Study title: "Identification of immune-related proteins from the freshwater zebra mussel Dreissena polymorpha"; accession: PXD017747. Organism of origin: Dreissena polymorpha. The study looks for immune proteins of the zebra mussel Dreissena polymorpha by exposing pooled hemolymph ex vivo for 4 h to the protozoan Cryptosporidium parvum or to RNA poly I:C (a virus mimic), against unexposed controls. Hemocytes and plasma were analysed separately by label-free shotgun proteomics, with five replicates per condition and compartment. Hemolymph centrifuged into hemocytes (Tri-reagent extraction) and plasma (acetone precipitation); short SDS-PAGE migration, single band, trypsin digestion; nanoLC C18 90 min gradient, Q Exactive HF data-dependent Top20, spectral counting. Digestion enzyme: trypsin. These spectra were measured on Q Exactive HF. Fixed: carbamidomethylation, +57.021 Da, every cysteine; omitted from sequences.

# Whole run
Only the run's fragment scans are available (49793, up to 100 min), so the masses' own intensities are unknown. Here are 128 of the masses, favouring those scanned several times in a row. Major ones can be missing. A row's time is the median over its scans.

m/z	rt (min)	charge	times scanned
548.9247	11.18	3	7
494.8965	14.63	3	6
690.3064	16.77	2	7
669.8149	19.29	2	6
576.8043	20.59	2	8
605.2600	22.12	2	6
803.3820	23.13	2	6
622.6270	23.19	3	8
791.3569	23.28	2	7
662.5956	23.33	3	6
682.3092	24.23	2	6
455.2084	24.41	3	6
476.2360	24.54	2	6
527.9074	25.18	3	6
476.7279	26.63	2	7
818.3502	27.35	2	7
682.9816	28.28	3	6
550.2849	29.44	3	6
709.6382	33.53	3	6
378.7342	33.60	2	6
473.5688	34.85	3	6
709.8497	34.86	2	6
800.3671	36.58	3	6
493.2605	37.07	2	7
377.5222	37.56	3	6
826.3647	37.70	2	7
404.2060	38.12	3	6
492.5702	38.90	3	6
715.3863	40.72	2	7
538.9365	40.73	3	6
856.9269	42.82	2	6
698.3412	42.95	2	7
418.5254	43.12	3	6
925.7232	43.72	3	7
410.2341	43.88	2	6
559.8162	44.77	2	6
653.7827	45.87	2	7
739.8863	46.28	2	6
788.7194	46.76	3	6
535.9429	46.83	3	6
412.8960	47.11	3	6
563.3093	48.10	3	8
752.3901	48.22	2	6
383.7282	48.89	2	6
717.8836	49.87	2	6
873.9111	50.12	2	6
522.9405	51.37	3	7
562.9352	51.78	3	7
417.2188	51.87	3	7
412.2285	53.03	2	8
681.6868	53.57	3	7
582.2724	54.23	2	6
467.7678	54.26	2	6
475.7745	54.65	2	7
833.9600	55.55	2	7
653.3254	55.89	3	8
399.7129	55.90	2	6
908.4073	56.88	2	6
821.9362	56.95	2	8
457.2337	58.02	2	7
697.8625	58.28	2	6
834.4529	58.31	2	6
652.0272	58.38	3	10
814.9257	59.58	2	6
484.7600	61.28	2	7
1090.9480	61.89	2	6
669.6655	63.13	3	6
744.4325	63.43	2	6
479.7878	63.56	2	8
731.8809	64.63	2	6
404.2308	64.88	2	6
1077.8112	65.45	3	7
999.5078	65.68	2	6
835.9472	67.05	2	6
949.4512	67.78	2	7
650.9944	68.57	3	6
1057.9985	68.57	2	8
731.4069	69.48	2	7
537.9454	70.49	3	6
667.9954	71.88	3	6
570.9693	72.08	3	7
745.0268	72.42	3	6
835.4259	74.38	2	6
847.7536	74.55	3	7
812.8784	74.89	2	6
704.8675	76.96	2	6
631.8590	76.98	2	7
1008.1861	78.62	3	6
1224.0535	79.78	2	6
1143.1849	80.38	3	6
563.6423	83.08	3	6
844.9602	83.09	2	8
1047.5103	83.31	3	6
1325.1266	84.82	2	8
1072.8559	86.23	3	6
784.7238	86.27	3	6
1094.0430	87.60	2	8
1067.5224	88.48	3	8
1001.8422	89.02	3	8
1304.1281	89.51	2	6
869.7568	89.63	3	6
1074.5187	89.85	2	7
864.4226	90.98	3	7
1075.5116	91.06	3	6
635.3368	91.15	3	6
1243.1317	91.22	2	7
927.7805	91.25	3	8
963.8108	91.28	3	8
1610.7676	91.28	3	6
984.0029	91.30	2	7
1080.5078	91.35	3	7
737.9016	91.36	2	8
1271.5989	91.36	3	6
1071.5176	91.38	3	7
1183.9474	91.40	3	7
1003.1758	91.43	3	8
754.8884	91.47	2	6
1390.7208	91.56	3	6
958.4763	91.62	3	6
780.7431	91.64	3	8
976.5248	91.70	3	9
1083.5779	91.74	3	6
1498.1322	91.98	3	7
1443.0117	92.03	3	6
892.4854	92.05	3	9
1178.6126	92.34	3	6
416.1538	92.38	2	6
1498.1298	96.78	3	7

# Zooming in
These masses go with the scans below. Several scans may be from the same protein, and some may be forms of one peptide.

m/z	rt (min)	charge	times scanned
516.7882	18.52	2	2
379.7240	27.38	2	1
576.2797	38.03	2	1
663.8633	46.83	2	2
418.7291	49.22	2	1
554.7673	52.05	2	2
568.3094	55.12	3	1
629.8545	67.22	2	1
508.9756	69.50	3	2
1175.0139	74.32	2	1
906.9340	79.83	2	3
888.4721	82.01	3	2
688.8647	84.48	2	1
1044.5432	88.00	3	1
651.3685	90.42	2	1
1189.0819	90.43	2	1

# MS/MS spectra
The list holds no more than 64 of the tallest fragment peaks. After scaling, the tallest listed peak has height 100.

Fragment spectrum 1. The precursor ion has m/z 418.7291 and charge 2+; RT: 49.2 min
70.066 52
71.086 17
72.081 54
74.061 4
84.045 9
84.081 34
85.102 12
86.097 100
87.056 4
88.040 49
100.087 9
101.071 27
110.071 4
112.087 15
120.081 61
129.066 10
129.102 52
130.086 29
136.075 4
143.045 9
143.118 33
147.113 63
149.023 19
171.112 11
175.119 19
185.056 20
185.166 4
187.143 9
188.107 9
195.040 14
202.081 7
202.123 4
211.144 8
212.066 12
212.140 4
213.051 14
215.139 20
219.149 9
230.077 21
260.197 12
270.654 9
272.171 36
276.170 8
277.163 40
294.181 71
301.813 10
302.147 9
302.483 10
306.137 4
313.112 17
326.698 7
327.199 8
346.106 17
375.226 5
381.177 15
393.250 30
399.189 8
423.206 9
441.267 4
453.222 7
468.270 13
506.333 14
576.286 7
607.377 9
Sequence: DNTLVFK (high, 99%)
Annotation:
70.066 52 none
71.086 17 none
72.081 54 V immonium
74.061 4 T immonium
84.045 9 none
84.081 34 K-17 immonium
85.102 12 none
86.097 100 L/I immonium
87.056 4 N immonium
88.040 49 a1
100.087 9 none
101.071 27 none
110.071 4 none
112.087 15 none
120.081 61 F immonium
129.066 10 none
129.102 52 y1-18
130.086 29 y1-17
136.075 4 none
143.045 9 none
143.118 33 none
147.113 63 y1
149.023 19 none
171.112 11 none
175.119 19 none
185.056 20 none
185.166 4 none
187.143 9 int. TL-28
188.107 9 none
195.040 14 none
202.081 7 a2
202.123 4 none
211.144 8 none
212.066 12 b2-18
212.140 4 none
213.051 14 b2-17
215.139 20 int. TL
219.149 9 none
230.077 21 b2
260.197 12 none
270.654 9 none
272.171 36 none
276.170 8 y2-18
277.163 40 none
294.181 71 y2
301.813 10 none
302.147 9 none
302.483 10 none
306.137 4 none
313.112 17 b3-18
326.698 7 none
327.199 8 none
346.106 17 none
375.226 5 none
381.177 15 none
393.250 30 y3
399.189 8 none
423.206 9 none
441.267 4 none
453.222 7 none
468.270 13 none
506.333 14 y4
576.286 7 none
607.377 9 y5

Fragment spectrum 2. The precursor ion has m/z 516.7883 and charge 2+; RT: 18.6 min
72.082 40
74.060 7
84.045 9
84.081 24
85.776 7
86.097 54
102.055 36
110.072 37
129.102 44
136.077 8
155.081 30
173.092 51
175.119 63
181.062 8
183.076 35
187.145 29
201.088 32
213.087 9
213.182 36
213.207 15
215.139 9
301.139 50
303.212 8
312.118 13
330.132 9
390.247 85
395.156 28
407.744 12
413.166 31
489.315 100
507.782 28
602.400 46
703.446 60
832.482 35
Sequence: EAETLVSKR (high, 99%)
Annotation:
72.082 40 V immonium
74.060 7 T immonium
84.045 9 E-18 immonium
84.081 24 K-17 immonium
85.776 7 none
86.097 54 L/I immonium
102.055 36 a1
110.072 37 none
129.102 44 none
136.077 8 none
155.081 30 none
173.092 51 a2
175.119 63 y1
181.062 8 none
183.076 35 b2-18
187.145 29 int. TL-28
201.088 32 b2
213.087 9 none
213.182 36 none
213.207 15 none
215.139 9 int. TL
301.139 50 none
303.212 8 y2
312.118 13 b3-18
330.132 9 b3
390.247 85 y3
395.156 28 none
407.744 12 y7-18(2+)
413.166 31 b4-18
489.315 100 y4
507.782 28 precursor-18(2+)
602.400 46 y5
703.446 60 y6
832.482 35 y7

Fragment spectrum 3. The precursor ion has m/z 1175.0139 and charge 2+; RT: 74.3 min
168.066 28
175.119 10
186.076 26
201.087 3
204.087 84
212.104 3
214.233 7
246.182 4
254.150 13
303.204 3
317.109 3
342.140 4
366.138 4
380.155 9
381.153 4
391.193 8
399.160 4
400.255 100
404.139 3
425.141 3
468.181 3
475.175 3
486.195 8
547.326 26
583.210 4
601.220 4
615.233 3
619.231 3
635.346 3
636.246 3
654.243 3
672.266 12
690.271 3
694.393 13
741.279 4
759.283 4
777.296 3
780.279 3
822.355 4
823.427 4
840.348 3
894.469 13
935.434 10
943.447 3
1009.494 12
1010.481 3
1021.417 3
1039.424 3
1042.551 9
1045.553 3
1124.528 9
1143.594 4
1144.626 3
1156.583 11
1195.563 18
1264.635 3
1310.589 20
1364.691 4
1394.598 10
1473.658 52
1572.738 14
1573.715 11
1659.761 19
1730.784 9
Sequence: GTGSGGSDASVYDADDAEFFPGVK (high, 99%)
Annotation:
168.066 28 none
175.119 10 none
186.076 26 none
201.087 3 int. AE
204.087 84 none
212.104 3 none
214.233 7 none
246.182 4 y2
254.150 13 int. PGV
303.204 3 y3
317.109 3 int. GGSD
342.140 4 b5-18
366.138 4 none
380.155 9 none
381.153 4 none
391.193 8 none
399.160 4 b6-18
400.255 100 y4
404.139 3 none
425.141 3 none
468.181 3 none
475.175 3 none
486.195 8 b7-18
547.326 26 y5
583.210 4 none
601.220 4 b8-18
615.233 3 none
619.231 3 b8
635.346 3 none
636.246 3 none
654.243 3 none
672.266 12 b9-18
690.271 3 b9
694.393 13 y6
741.279 4 none
759.283 4 b10-18
777.296 3 b10
780.279 3 none
822.355 4 none
823.427 4 y7
840.348 3 none
894.469 13 y8
935.434 10 none
943.447 3 none
1009.494 12 y9
1010.481 3 none
1021.417 3 b12-18
1039.424 3 b12
1042.551 9 none
1045.553 3 none
1124.528 9 y10
1143.594 4 none
1144.626 3 none
1156.583 11 none
1195.563 18 y11
1264.635 3 none
1310.589 20 y12
1364.691 4 none
1394.598 10 none
1473.658 52 y13
1572.738 14 y14
1573.715 11 none
1659.761 19 y15
1730.784 9 y16

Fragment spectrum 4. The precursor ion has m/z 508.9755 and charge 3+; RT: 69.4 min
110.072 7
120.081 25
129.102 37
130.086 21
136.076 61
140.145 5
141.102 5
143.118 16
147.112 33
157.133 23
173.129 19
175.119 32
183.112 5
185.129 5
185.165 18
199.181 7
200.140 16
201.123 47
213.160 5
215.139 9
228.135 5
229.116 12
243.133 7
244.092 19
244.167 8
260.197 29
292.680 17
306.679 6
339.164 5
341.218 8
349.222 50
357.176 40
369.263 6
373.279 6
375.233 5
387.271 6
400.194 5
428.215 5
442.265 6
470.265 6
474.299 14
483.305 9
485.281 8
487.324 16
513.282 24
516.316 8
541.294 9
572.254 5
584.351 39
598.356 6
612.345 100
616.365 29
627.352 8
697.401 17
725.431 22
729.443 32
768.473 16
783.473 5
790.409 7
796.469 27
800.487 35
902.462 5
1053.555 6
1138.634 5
Sequence: VLRNELALENLLK (medium, 75%)
Annotation:
110.072 7 none
120.081 25 none
129.102 37 y1-18
130.086 21 y1-17
136.076 61 none
140.145 5 none
141.102 5 none
143.118 16 none
147.112 33 y1
157.133 23 none
173.129 19 none
175.119 32 none
183.112 5 none
185.129 5 none
185.165 18 a2
199.181 7 none
200.140 16 none
201.123 47 none
213.160 5 b2
215.139 9 none
228.135 5 none
229.116 12 none
243.133 7 none
244.092 19 none
244.167 8 y4(2+)
260.197 29 y2
292.680 17 none
306.679 6 b5(2+)
339.164 5 int. NEL-18
341.218 8 int. NLL
349.222 50 none
357.176 40 int. NEL
369.263 6 b3
373.279 6 y3
375.233 5 none
387.271 6 none
400.194 5 int. RNE
428.215 5 int. NELA
442.265 6 none
470.265 6 int. LENL
474.299 14 none
483.305 9 b4
485.281 8 none
487.324 16 y4
513.282 24 int. LRNE
516.316 8 none
541.294 9 none
572.254 5 none
584.351 39 a5
598.356 6 y5-18
612.345 100 b5
616.365 29 y5
627.352 8 none
697.401 17 none
725.431 22 b6
729.443 32 y6
768.473 16 a7
783.473 5 y7-17
790.409 7 none
796.469 27 b7
800.487 35 y7
902.462 5 none
1053.555 6 none
1138.634 5 y10-18

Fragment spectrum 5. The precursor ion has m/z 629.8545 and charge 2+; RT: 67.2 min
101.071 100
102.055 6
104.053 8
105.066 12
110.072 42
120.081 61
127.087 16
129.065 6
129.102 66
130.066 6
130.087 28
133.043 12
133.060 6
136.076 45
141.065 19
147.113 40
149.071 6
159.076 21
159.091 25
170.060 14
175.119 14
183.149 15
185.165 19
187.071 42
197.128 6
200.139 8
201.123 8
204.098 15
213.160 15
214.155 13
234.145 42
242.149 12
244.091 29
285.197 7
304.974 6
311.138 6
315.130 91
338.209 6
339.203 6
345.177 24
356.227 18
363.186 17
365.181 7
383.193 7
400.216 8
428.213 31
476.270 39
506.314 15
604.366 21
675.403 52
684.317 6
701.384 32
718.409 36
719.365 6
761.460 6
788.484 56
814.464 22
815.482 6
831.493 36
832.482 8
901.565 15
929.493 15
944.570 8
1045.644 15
Sequence: unidentified

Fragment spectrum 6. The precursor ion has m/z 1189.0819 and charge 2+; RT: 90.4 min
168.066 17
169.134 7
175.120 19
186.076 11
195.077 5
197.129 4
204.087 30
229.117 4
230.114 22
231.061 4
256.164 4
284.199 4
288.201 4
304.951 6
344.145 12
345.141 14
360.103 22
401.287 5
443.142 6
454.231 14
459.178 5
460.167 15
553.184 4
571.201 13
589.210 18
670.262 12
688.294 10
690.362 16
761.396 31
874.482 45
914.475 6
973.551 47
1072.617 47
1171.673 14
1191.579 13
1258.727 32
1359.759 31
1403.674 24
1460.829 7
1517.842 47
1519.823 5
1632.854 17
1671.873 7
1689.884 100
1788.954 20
Sequence: TQDDEVGDGTTSVVVLACELLR (high, 99%)
Annotation:
168.066 17 none
169.134 7 none
175.120 19 y1
186.076 11 none
195.077 5 none
197.129 4 none
204.087 30 none
229.117 4 int. EV
230.114 22 b2
231.061 4 int. DD
256.164 4 none
284.199 4 int. VLA
288.201 4 y2
304.951 6 none
344.145 12 int. DEV
345.141 14 b3
360.103 22 int. DDE
401.287 5 y3
443.142 6 b4-17
454.231 14 none
459.178 5 none
460.167 15 b4
553.184 4 none
571.201 13 b5-18
589.210 18 b5
670.262 12 b6-18
688.294 10 none
690.362 16 y5
761.396 31 y6
874.482 45 y7
914.475 6 none
973.551 47 y8
1072.617 47 y9
1171.673 14 none
1191.579 13 none
1258.727 32 y11
1359.759 31 y12
1403.674 24 none
1460.829 7 y13
1517.842 47 y14
1519.823 5 none
1632.854 17 y15
1671.873 7 y16-18
1689.884 100 y16
1788.954 20 y17

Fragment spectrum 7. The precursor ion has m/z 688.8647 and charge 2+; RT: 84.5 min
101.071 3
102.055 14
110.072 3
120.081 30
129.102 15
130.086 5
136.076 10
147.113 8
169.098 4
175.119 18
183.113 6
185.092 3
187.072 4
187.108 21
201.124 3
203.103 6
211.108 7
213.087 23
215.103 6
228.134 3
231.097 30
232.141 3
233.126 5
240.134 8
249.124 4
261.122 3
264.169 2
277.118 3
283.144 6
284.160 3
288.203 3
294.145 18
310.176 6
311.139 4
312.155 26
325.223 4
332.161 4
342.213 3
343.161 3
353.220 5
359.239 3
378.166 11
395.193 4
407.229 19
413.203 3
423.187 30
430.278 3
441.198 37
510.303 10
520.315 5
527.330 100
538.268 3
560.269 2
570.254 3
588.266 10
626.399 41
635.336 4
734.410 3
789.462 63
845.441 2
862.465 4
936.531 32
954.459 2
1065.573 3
Sequence: (pyro)-QVTEFYVPAAIR (high, 99%)
Annotation:
101.071 3 Q immonium
102.055 14 E immonium
110.072 3 none
120.081 30 F immonium
129.102 15 none
130.086 5 none
136.076 10 Y immonium
147.113 8 none
169.098 4 int. PA
175.119 18 y1
183.113 6 a2
185.092 3 none
187.072 4 none
187.108 21 none
201.124 3 int. VT
203.103 6 int. TE-28
211.108 7 b2
213.087 23 int. TE-18
215.103 6 none
228.134 3 none
231.097 30 int. TE
232.141 3 none
233.126 5 none
240.134 8 int. PAA
249.124 4 int. EF-28
261.122 3 none
264.169 2 none
277.118 3 int. EF
283.144 6 int. FY-28
284.160 3 a3
288.203 3 y2
294.145 18 b3-18
310.176 6 none
311.139 4 int. FY
312.155 26 b3
325.223 4 none
332.161 4 none
342.213 3 y3-17
343.161 3 none
353.220 5 int. PAAI
359.239 3 y3
378.166 11 int. TEF
395.193 4 none
407.229 19 none
413.203 3 a4
423.187 30 b4-18
430.278 3 y4
441.198 37 b4
510.303 10 y5-17
520.315 5 none
527.330 100 y5
538.268 3 none
560.269 2 a5
570.254 3 b5-18
588.266 10 b5
626.399 41 y6
635.336 4 none
734.410 3 none
789.462 63 y7
845.441 2 none
862.465 4 none
936.531 32 y8
954.459 2 none
1065.573 3 y9

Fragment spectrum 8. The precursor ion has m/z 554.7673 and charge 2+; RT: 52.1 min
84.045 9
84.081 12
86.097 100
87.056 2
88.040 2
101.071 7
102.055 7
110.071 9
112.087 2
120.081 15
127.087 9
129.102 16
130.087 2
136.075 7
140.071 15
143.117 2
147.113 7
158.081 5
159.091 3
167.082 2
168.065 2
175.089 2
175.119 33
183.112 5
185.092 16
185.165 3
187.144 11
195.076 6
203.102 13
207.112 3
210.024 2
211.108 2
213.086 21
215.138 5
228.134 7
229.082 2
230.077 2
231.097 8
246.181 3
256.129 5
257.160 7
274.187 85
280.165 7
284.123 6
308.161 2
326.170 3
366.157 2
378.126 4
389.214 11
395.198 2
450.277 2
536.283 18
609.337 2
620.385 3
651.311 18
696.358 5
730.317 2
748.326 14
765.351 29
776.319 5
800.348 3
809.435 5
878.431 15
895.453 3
Sequence: ETLNDFDVR (high, 99%)
Annotation:
84.045 9 E-18 immonium
84.081 12 none
86.097 100 L/I immonium
87.056 2 N immonium
88.040 2 D immonium
101.071 7 none
102.055 7 a1
110.071 9 none
112.087 2 R-17 immonium
120.081 15 F immonium
127.087 9 none
129.102 16 none
130.087 2 none
136.075 7 none
140.071 15 none
143.117 2 none
147.113 7 none
158.081 5 none
159.091 3 none
167.082 2 none
168.065 2 none
175.089 2 none
175.119 33 y1
183.112 5 none
185.092 16 none
185.165 3 none
187.144 11 int. TL-28
195.076 6 none
203.102 13 a2
207.112 3 none
210.024 2 none
211.108 2 none
213.086 21 b2-18
215.138 5 int. TL
228.134 7 int. LN
229.082 2 none
230.077 2 int. ND
231.097 8 b2
246.181 3 none
256.129 5 none
257.160 7 y2-17
274.187 85 y2
280.165 7 none
284.123 6 none
308.161 2 none
326.170 3 b3-18
366.157 2 none
378.126 4 int. DFD
389.214 11 y3
395.198 2 none
450.277 2 none
536.283 18 y4
609.337 2 none
620.385 3 none
651.311 18 y5
696.358 5 none
730.317 2 none
748.326 14 y6-17
765.351 29 y6
776.319 5 none
800.348 3 none
809.435 5 none
878.431 15 y7
895.453 3 none

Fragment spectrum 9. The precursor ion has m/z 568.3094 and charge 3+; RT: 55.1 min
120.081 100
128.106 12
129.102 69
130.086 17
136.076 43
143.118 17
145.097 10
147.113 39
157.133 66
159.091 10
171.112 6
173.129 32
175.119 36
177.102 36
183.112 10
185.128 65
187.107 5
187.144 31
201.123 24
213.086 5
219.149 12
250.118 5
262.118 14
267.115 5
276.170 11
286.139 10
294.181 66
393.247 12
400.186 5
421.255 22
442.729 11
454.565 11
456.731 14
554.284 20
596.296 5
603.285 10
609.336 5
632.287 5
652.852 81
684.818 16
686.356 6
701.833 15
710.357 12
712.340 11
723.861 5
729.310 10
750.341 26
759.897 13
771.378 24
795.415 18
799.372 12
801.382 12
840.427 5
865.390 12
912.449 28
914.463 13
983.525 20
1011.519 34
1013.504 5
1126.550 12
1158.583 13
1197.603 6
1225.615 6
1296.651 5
Relative to scan 1, this peptide measures about 866.46 Da heavier. Recurring here: that scan's y1, y2 and y3.
Sequence: IAVDPSAGRDNTLVFK (high, 99%)
Annotation:
120.081 100 F immonium
128.106 12 none
129.102 69 y1-18
130.086 17 y1-17
136.076 43 none
143.118 17 none
145.097 10 none
147.113 39 y1
157.133 66 a2
159.091 10 none
171.112 6 none
173.129 32 none
175.119 36 none
177.102 36 none
183.112 10 none
185.128 65 b2
187.107 5 none
187.144 31 none
201.123 24 none
213.086 5 none
219.149 12 none
250.118 5 none
262.118 14 none
267.115 5 none
276.170 11 y2-18
286.139 10 int. AVD
294.181 66 y2
393.247 12 y3
400.186 5 none
421.255 22 none
442.729 11 none
454.565 11 none
456.731 14 none
554.284 20 none
596.296 5 none
603.285 10 none
609.336 5 none
632.287 5 none
652.852 81 y12(2+)
684.818 16 none
686.356 6 none
701.833 15 none
710.357 12 y13(2+)
712.340 11 none
723.861 5 none
729.310 10 none
750.341 26 none
759.897 13 y14(2+)
771.378 24 none
795.415 18 y15(2+)
799.372 12 none
801.382 12 none
840.427 5 none
865.390 12 none
912.449 28 none
914.463 13 none
983.525 20 none
1011.519 34 none
1013.504 5 none
1126.550 12 none
1158.583 13 none
1197.603 6 b12
1225.615 6 none
1296.651 5 none

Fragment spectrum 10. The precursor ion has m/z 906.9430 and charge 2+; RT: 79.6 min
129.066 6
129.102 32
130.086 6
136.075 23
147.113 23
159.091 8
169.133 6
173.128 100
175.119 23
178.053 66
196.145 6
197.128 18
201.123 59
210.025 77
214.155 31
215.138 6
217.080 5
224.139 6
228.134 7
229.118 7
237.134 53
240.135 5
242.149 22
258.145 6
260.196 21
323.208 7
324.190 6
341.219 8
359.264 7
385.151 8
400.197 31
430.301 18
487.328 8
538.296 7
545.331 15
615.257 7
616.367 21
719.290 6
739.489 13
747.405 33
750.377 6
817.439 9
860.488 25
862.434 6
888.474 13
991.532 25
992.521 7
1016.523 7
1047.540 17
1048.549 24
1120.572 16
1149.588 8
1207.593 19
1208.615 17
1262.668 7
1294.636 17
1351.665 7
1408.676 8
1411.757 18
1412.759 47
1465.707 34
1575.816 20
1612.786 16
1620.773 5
Sequence: TVFGGGSSEMLMADAVLK (fairly high, 90%)
Annotation:
129.066 6 none
129.102 32 y1-18
130.086 6 y1-17
136.075 23 none
147.113 23 y1
159.091 8 none
169.133 6 none
173.128 100 a2
175.119 23 none
178.053 66 none
196.145 6 none
197.128 18 none
201.123 59 b2
210.025 77 none
214.155 31 none
215.138 6 none
217.080 5 none
224.139 6 none
228.134 7 none
229.118 7 none
237.134 53 none
240.135 5 none
242.149 22 none
258.145 6 none
260.196 21 y2
323.208 7 none
324.190 6 none
341.219 8 none
359.264 7 y3
385.151 8 none
400.197 31 none
430.301 18 y4
487.328 8 none
538.296 7 none
545.331 15 y5
615.257 7 none
616.367 21 y6
719.290 6 none
739.489 13 none
747.405 33 y7
750.377 6 none
817.439 9 none
860.488 25 y8
862.434 6 none
888.474 13 none
991.532 25 y9
992.521 7 none
1016.523 7 none
1047.540 17 none
1048.549 24 none
1120.572 16 y10
1149.588 8 none
1207.593 19 y11
1208.615 17 none
1262.668 7 none
1294.636 17 y12
1351.665 7 y13
1408.676 8 y14
1411.757 18 none
1412.759 47 none
1465.707 34 y15
1575.816 20 none
1612.786 16 y16
1620.773 5 none

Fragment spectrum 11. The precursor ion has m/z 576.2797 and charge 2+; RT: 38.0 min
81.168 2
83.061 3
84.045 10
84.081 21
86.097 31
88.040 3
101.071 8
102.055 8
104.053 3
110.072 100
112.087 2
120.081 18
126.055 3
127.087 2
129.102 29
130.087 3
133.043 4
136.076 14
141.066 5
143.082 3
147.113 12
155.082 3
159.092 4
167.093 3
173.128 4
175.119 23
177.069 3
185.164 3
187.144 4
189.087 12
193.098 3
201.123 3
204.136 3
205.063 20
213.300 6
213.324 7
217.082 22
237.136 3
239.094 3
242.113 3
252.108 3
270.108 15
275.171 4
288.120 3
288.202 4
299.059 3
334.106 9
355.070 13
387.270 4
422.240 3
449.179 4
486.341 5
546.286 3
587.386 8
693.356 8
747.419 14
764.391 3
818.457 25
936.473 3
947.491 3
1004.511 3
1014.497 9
Sequence: M(ox)GEACTVVLR (high, 99%)
Annotation:
81.168 2 none
83.061 3 none
84.045 10 E-18 immonium
84.081 21 none
86.097 31 L/I immonium
88.040 3 none
101.071 8 none
102.055 8 E immonium
104.053 3 M immonium
110.072 100 none
112.087 2 R-17 immonium
120.081 18 none
126.055 3 none
127.087 2 none
129.102 29 none
130.087 3 none
133.043 4 C(cam) immonium
136.076 14 none
141.066 5 b2-64
143.082 3 none
147.113 12 none
155.082 3 none
159.092 4 none
167.093 3 none
173.128 4 none
175.119 23 y1
177.069 3 a2
185.164 3 none
187.144 4 none
189.087 12 none
193.098 3 none
201.123 3 none
204.136 3 none
205.063 20 b2
213.300 6 none
213.324 7 none
217.082 22 none
237.136 3 none
239.094 3 none
242.113 3 none
252.108 3 none
270.108 15 b3-64
275.171 4 none
288.120 3 none
288.202 4 y2
299.059 3 none
334.106 9 b3
355.070 13 none
387.270 4 y3
422.240 3 none
449.179 4 none
486.341 5 y4
546.286 3 none
587.386 8 y5
693.356 8 none
747.419 14 y6
764.391 3 none
818.457 25 y7
936.473 3 none
947.491 3 y8
1004.511 3 y9
1014.497 9 none
Likely interfering peptide: SEATAAAEFAGK (2+), giving 147.113 y1 | 204.136 y2 | 217.082 b2 | 275.171 y3 | 288.120 b3 | 422.240 y4 | 693.356 y7 | 764.391 y8 | 936.473 y10

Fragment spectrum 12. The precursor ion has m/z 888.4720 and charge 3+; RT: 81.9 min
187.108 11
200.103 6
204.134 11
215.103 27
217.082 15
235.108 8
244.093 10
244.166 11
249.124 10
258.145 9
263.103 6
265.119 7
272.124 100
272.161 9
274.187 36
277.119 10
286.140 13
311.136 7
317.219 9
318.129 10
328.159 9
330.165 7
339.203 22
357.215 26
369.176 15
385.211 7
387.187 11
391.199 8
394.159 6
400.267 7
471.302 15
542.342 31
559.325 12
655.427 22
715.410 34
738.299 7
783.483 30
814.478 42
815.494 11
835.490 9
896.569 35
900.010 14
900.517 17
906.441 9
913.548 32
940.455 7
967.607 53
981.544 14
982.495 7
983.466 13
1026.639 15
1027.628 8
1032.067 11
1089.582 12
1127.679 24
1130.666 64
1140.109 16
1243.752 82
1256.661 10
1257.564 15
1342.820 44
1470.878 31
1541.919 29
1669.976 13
Sequence: VDGLTDTYEQAQVLYALQLAARPK (high, 99%)
Annotation:
187.108 11 a2
200.103 6 int. QA
204.134 11 none
215.103 27 b2
217.082 15 int. TD
235.108 8 int. YA
244.093 10 none
244.166 11 y2
249.124 10 none
258.145 9 none
263.103 6 none
265.119 7 int. TY
272.124 100 b3
272.161 9 int. GLT
274.187 36 none
277.119 10 none
286.140 13 int. DGL
311.136 7 none
317.219 9 none
318.129 10 int. TDT
328.159 9 int. QAQ
330.165 7 int. LTD
339.203 22 none
357.215 26 a4
369.176 15 none
385.211 7 b4
387.187 11 int. DGLT
391.199 8 none
394.159 6 int. TYE
400.267 7 y3
471.302 15 y4
542.342 31 y5
559.325 12 none
655.427 22 y6
715.410 34 none
738.299 7 none
783.483 30 y7
814.478 42 none
815.494 11 none
835.490 9 y15(2+)
896.569 35 y8
900.010 14 y16(2+)
900.517 17 y16(2+) iso1
906.441 9 none
913.548 32 none
940.455 7 none
967.607 53 y9
981.544 14 y17(2+)
982.495 7 none
983.466 13 none
1026.639 15 none
1027.628 8 none
1032.067 11 y18(2+)
1089.582 12 y19(2+)
1127.679 24 none
1130.666 64 y10
1140.109 16 y20(2+)
1243.752 82 y11
1256.661 10 none
1257.564 15 none
1342.820 44 y12
1470.878 31 y13
1541.919 29 y14
1669.976 13 y15

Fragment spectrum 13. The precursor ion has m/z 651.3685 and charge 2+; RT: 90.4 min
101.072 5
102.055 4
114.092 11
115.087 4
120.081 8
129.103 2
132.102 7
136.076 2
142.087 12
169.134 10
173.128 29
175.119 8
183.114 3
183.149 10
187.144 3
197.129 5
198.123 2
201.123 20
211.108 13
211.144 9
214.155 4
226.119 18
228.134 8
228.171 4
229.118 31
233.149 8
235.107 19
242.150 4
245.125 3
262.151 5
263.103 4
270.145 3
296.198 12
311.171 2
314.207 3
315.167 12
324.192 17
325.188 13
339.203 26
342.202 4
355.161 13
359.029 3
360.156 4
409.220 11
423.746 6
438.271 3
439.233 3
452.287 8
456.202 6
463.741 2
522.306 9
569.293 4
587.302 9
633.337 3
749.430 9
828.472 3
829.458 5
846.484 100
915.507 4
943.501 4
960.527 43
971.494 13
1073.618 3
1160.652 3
Sequence: (ac)-VSLNPVQIFSR (fairly high, 90%)
Annotation:
101.072 5 Q immonium
102.055 4 none
114.092 11 a1
115.087 4 none
120.081 8 F immonium
129.103 2 none
132.102 7 none
136.076 2 none
142.087 12 b1
169.134 10 int. PV-28
173.128 29 none
175.119 8 y1
183.114 3 none
183.149 10 none
187.144 3 none
197.129 5 int. PV
198.123 2 none
201.123 20 a2
211.108 13 b2-18
211.144 9 none
214.155 4 int. QI-28
226.119 18 none
228.134 8 int. LN
228.171 4 none
229.118 31 b2
233.149 8 none
235.107 19 int. FS
242.150 4 int. QI
245.125 3 y2-17
262.151 5 y2
263.103 4 none
270.145 3 none
296.198 12 none
311.171 2 int. NPV
314.207 3 a3
315.167 12 int. SLN
324.192 17 b3-18
325.188 13 int. LNP
339.203 26 none
342.202 4 b3
355.161 13 none
359.029 3 none
360.156 4 none
409.220 11 y3
423.746 6 y7(2+)
438.271 3 int. PVQI
439.233 3 int. NPVQ
452.287 8 none
456.202 6 none
463.741 2 none
522.306 9 y4
569.293 4 none
587.302 9 none
633.337 3 y5-17
749.430 9 y6
828.472 3 y7-18
829.458 5 y7-17
846.484 100 y7
915.507 4 none
943.501 4 y8-17
960.527 43 y8
971.494 13 none
1073.618 3 y9
1160.652 3 y10

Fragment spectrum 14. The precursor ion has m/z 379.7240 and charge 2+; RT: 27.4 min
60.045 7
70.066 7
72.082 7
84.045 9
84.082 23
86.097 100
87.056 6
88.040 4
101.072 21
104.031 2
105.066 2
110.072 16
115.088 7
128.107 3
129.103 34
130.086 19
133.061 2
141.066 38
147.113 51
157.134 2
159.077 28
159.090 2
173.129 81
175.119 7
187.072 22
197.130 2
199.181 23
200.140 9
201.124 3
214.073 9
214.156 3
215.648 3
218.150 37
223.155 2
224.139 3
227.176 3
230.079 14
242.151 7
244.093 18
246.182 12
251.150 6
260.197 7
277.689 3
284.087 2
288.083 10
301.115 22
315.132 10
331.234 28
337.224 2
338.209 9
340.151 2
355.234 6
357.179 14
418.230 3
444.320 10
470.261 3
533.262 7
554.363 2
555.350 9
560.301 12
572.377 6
Sequence: ADQLLAK (fairly high, 95%)
Annotation:
60.045 7 none
70.066 7 none
72.082 7 none
84.045 9 Q-17 immonium
84.082 23 K-17 immonium
86.097 100 L/I immonium
87.056 6 none
88.040 4 D immonium
101.072 21 Q immonium
104.031 2 none
105.066 2 none
110.072 16 none
115.088 7 none
128.107 3 none
129.103 34 y1-18
130.086 19 y1-17
133.061 2 none
141.066 38 none
147.113 51 y1
157.134 2 none
159.077 28 a2
159.090 2 none
173.129 81 none
175.119 7 none
187.072 22 b2
197.130 2 none
199.181 23 none
200.140 9 y2-18
201.124 3 y2-17
214.073 9 none
214.156 3 none
215.648 3 none
218.150 37 y2
223.155 2 none
224.139 3 none
227.176 3 none
230.079 14 none
242.151 7 none
244.093 18 none
246.182 12 none
251.150 6 none
260.197 7 none
277.689 3 none
284.087 2 none
288.083 10 none
301.115 22 none
315.132 10 b3
331.234 28 y3
337.224 2 none
338.209 9 none
340.151 2 none
355.234 6 int. QLL
357.179 14 int. DQL
418.230 3 none
444.320 10 y4
470.261 3 int. DQLL
533.262 7 none
554.363 2 none
555.350 9 y5-17
560.301 12 none
572.377 6 y5

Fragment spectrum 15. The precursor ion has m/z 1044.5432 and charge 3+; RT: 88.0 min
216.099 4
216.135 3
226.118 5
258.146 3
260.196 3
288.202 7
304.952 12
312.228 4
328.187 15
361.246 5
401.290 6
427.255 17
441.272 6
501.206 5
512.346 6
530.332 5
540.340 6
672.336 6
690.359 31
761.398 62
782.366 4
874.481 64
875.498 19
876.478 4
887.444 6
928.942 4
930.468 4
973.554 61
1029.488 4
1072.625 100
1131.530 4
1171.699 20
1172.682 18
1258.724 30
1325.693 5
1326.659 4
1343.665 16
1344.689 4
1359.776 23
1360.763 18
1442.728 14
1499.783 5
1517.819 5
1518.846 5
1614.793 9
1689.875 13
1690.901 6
Compared with scan 6, the neutral mass is about 754.46 Da heavier. The peaks in common include that scan's y6, y7, y8, y9, y11, y12, y14 and y16. Moved by the same mass: scan 6's b5 to 1343.665 (b12 here).
Sequence: VLVDISKTQDDEVGDGTTSVVVLACELLR (high, 99%)
Annotation:
216.099 4 none
216.135 3 int. SK
226.118 5 none
258.146 3 none
260.196 3 none
288.202 7 y2
304.952 12 none
312.228 4 b3
328.187 15 int. LVD
361.246 5 none
401.290 6 y3
427.255 17 b4
441.272 6 int. LVDI
501.206 5 none
512.346 6 a5
530.332 5 y4
540.340 6 b5
672.336 6 b12(2+)
690.359 31 y5
761.398 62 y6
782.366 4 none
874.481 64 y7
875.498 19 none
876.478 4 none
887.444 6 none
928.942 4 b18-17(2+)
930.468 4 none
973.554 61 y8
1029.488 4 none
1072.625 100 y9
1131.530 4 none
1171.699 20 y10
1172.682 18 none
1258.724 30 y11
1325.693 5 none
1326.659 4 b12-17
1343.665 16 b12
1344.689 4 y25-17(2+)
1359.776 23 y12
1360.763 18 none
1442.728 14 b13
1499.783 5 b14
1517.819 5 y14
1518.846 5 none
1614.793 9 b15
1689.875 13 y16
1690.901 6 none

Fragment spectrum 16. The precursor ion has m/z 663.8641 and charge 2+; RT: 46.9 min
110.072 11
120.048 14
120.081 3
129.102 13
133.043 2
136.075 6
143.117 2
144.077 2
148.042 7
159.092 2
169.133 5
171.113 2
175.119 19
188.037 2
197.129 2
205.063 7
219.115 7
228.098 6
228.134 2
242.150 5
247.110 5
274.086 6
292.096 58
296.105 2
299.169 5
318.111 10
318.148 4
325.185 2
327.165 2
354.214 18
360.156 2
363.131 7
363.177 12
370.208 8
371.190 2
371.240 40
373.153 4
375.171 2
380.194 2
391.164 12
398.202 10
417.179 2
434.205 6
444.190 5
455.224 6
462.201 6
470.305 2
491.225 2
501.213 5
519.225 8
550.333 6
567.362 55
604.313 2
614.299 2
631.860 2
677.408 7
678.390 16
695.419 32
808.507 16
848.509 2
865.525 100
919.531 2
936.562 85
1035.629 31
Sequence: SGM(ox)VAGIQPVPVR (high, 99%)
Annotation:
110.072 11 none
120.048 14 none
120.081 3 none
129.102 13 none
133.043 2 none
136.075 6 none
143.117 2 int. VA-28
144.077 2 none
148.042 7 none
159.092 2 none
169.133 5 int. PV-28
171.113 2 int. VA
175.119 19 y1
188.037 2 none
197.129 2 int. PV
205.063 7 int. GM(ox)
219.115 7 int. M(ox)V-28
228.098 6 b3-64
228.134 2 int. VAG
242.150 5 int. IQ
247.110 5 int. M(ox)V
274.086 6 b3-18
292.096 58 b3
296.105 2 none
299.169 5 int. GIQ
318.111 10 none
318.148 4 int. M(ox)VA
325.185 2 int. QPV
327.165 2 b4-64
354.214 18 y3-17
360.156 2 none
363.131 7 none
363.177 12 none
370.208 8 int. AGIQ
371.190 2 none
371.240 40 y3
373.153 4 b4-18
375.171 2 int. GM(ox)VA
380.194 2 none
391.164 12 b4
398.202 10 b5-64
417.179 2 none
434.205 6 a5
444.190 5 b5-18
455.224 6 b6-64
462.201 6 b5
470.305 2 y4
491.225 2 a6
501.213 5 b6-18
519.225 8 b6
550.333 6 y5-17
567.362 55 y5
604.313 2 none
614.299 2 b7-18
631.860 2 precursor-64(2+)
677.408 7 none
678.390 16 y6-17
695.419 32 y6
808.507 16 y7
848.509 2 none
865.525 100 y8
919.531 2 y9-17
936.562 85 y9
1035.629 31 y10

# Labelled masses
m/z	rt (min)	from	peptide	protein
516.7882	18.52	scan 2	EAETLVSKR	CCT-beta (A0A9D4CLM0)
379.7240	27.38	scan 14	ADQLLAK	Uncharacterized protein (A0A9D4M9N4)
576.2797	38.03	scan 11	M(ox)GEACTVVLR	CCT-beta (A0A9D4CLM0)
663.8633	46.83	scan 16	SGM(ox)VAGIQPVPVR	Uncharacterized protein (A0A9D4M9N4)
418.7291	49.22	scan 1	DNTLVFK	Xylose isomerase (A0A9D4E4B6)
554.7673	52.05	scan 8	ETLNDFDVR	Uncharacterized protein (A0A9D4M9N4)
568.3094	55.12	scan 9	IAVDPSAGRDNTLVFK	Xylose isomerase (A0A9D4E4B6)
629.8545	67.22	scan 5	no label	-
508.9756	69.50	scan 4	VLRNELALENLLK (uncertain)	-
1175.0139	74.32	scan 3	GTGSGGSDASVYDADDAEFFPGVK	Xylose isomerase (A0A9D4E4B6)
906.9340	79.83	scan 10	TVFGGGSSEMLMADAVLK	CCT-beta (A0A9D4CLM0)
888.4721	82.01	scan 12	VDGLTDTYEQAQVLYALQLAARPK	Uncharacterized protein (A0A9D4M9N4)
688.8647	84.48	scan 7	(pyro)-QVTEFYVPAAIR	Uncharacterized protein (A0A9D4M9N4)
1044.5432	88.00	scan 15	VLVDISKTQDDEVGDGTTSVVVLACELLR	CCT-beta (A0A9D4CLM0)
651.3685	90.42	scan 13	(ac)-VSLNPVQIFSR	CCT-beta (A0A9D4CLM0)
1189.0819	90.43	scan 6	TQDDEVGDGTTSVVVLACELLR	CCT-beta (A0A9D4CLM0)

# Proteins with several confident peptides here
- Scans 1, 3 and 9: 3 peptides of Xylose isomerase (DPMN_174954, A0A9D4E4B6). These scans cover residues 10-33 and 35-50 of its 301 residues.
- Scans 2, 6, 10, 11, 13 and 15: 6 peptides of CCT-beta (DPMN_052626, A0A9D4CLM0). These scans cover residues 2-12, 81-118, 292-301 and 331-348 of its 460 residues.
- Scans 7, 8, 12, 14 and 16: 5 peptides of Uncharacterized protein (DPMN_036568, A0A9D4M9N4). These scans cover residues 459-489, 663-671, 739-751 and 761-772 of its 789 residues.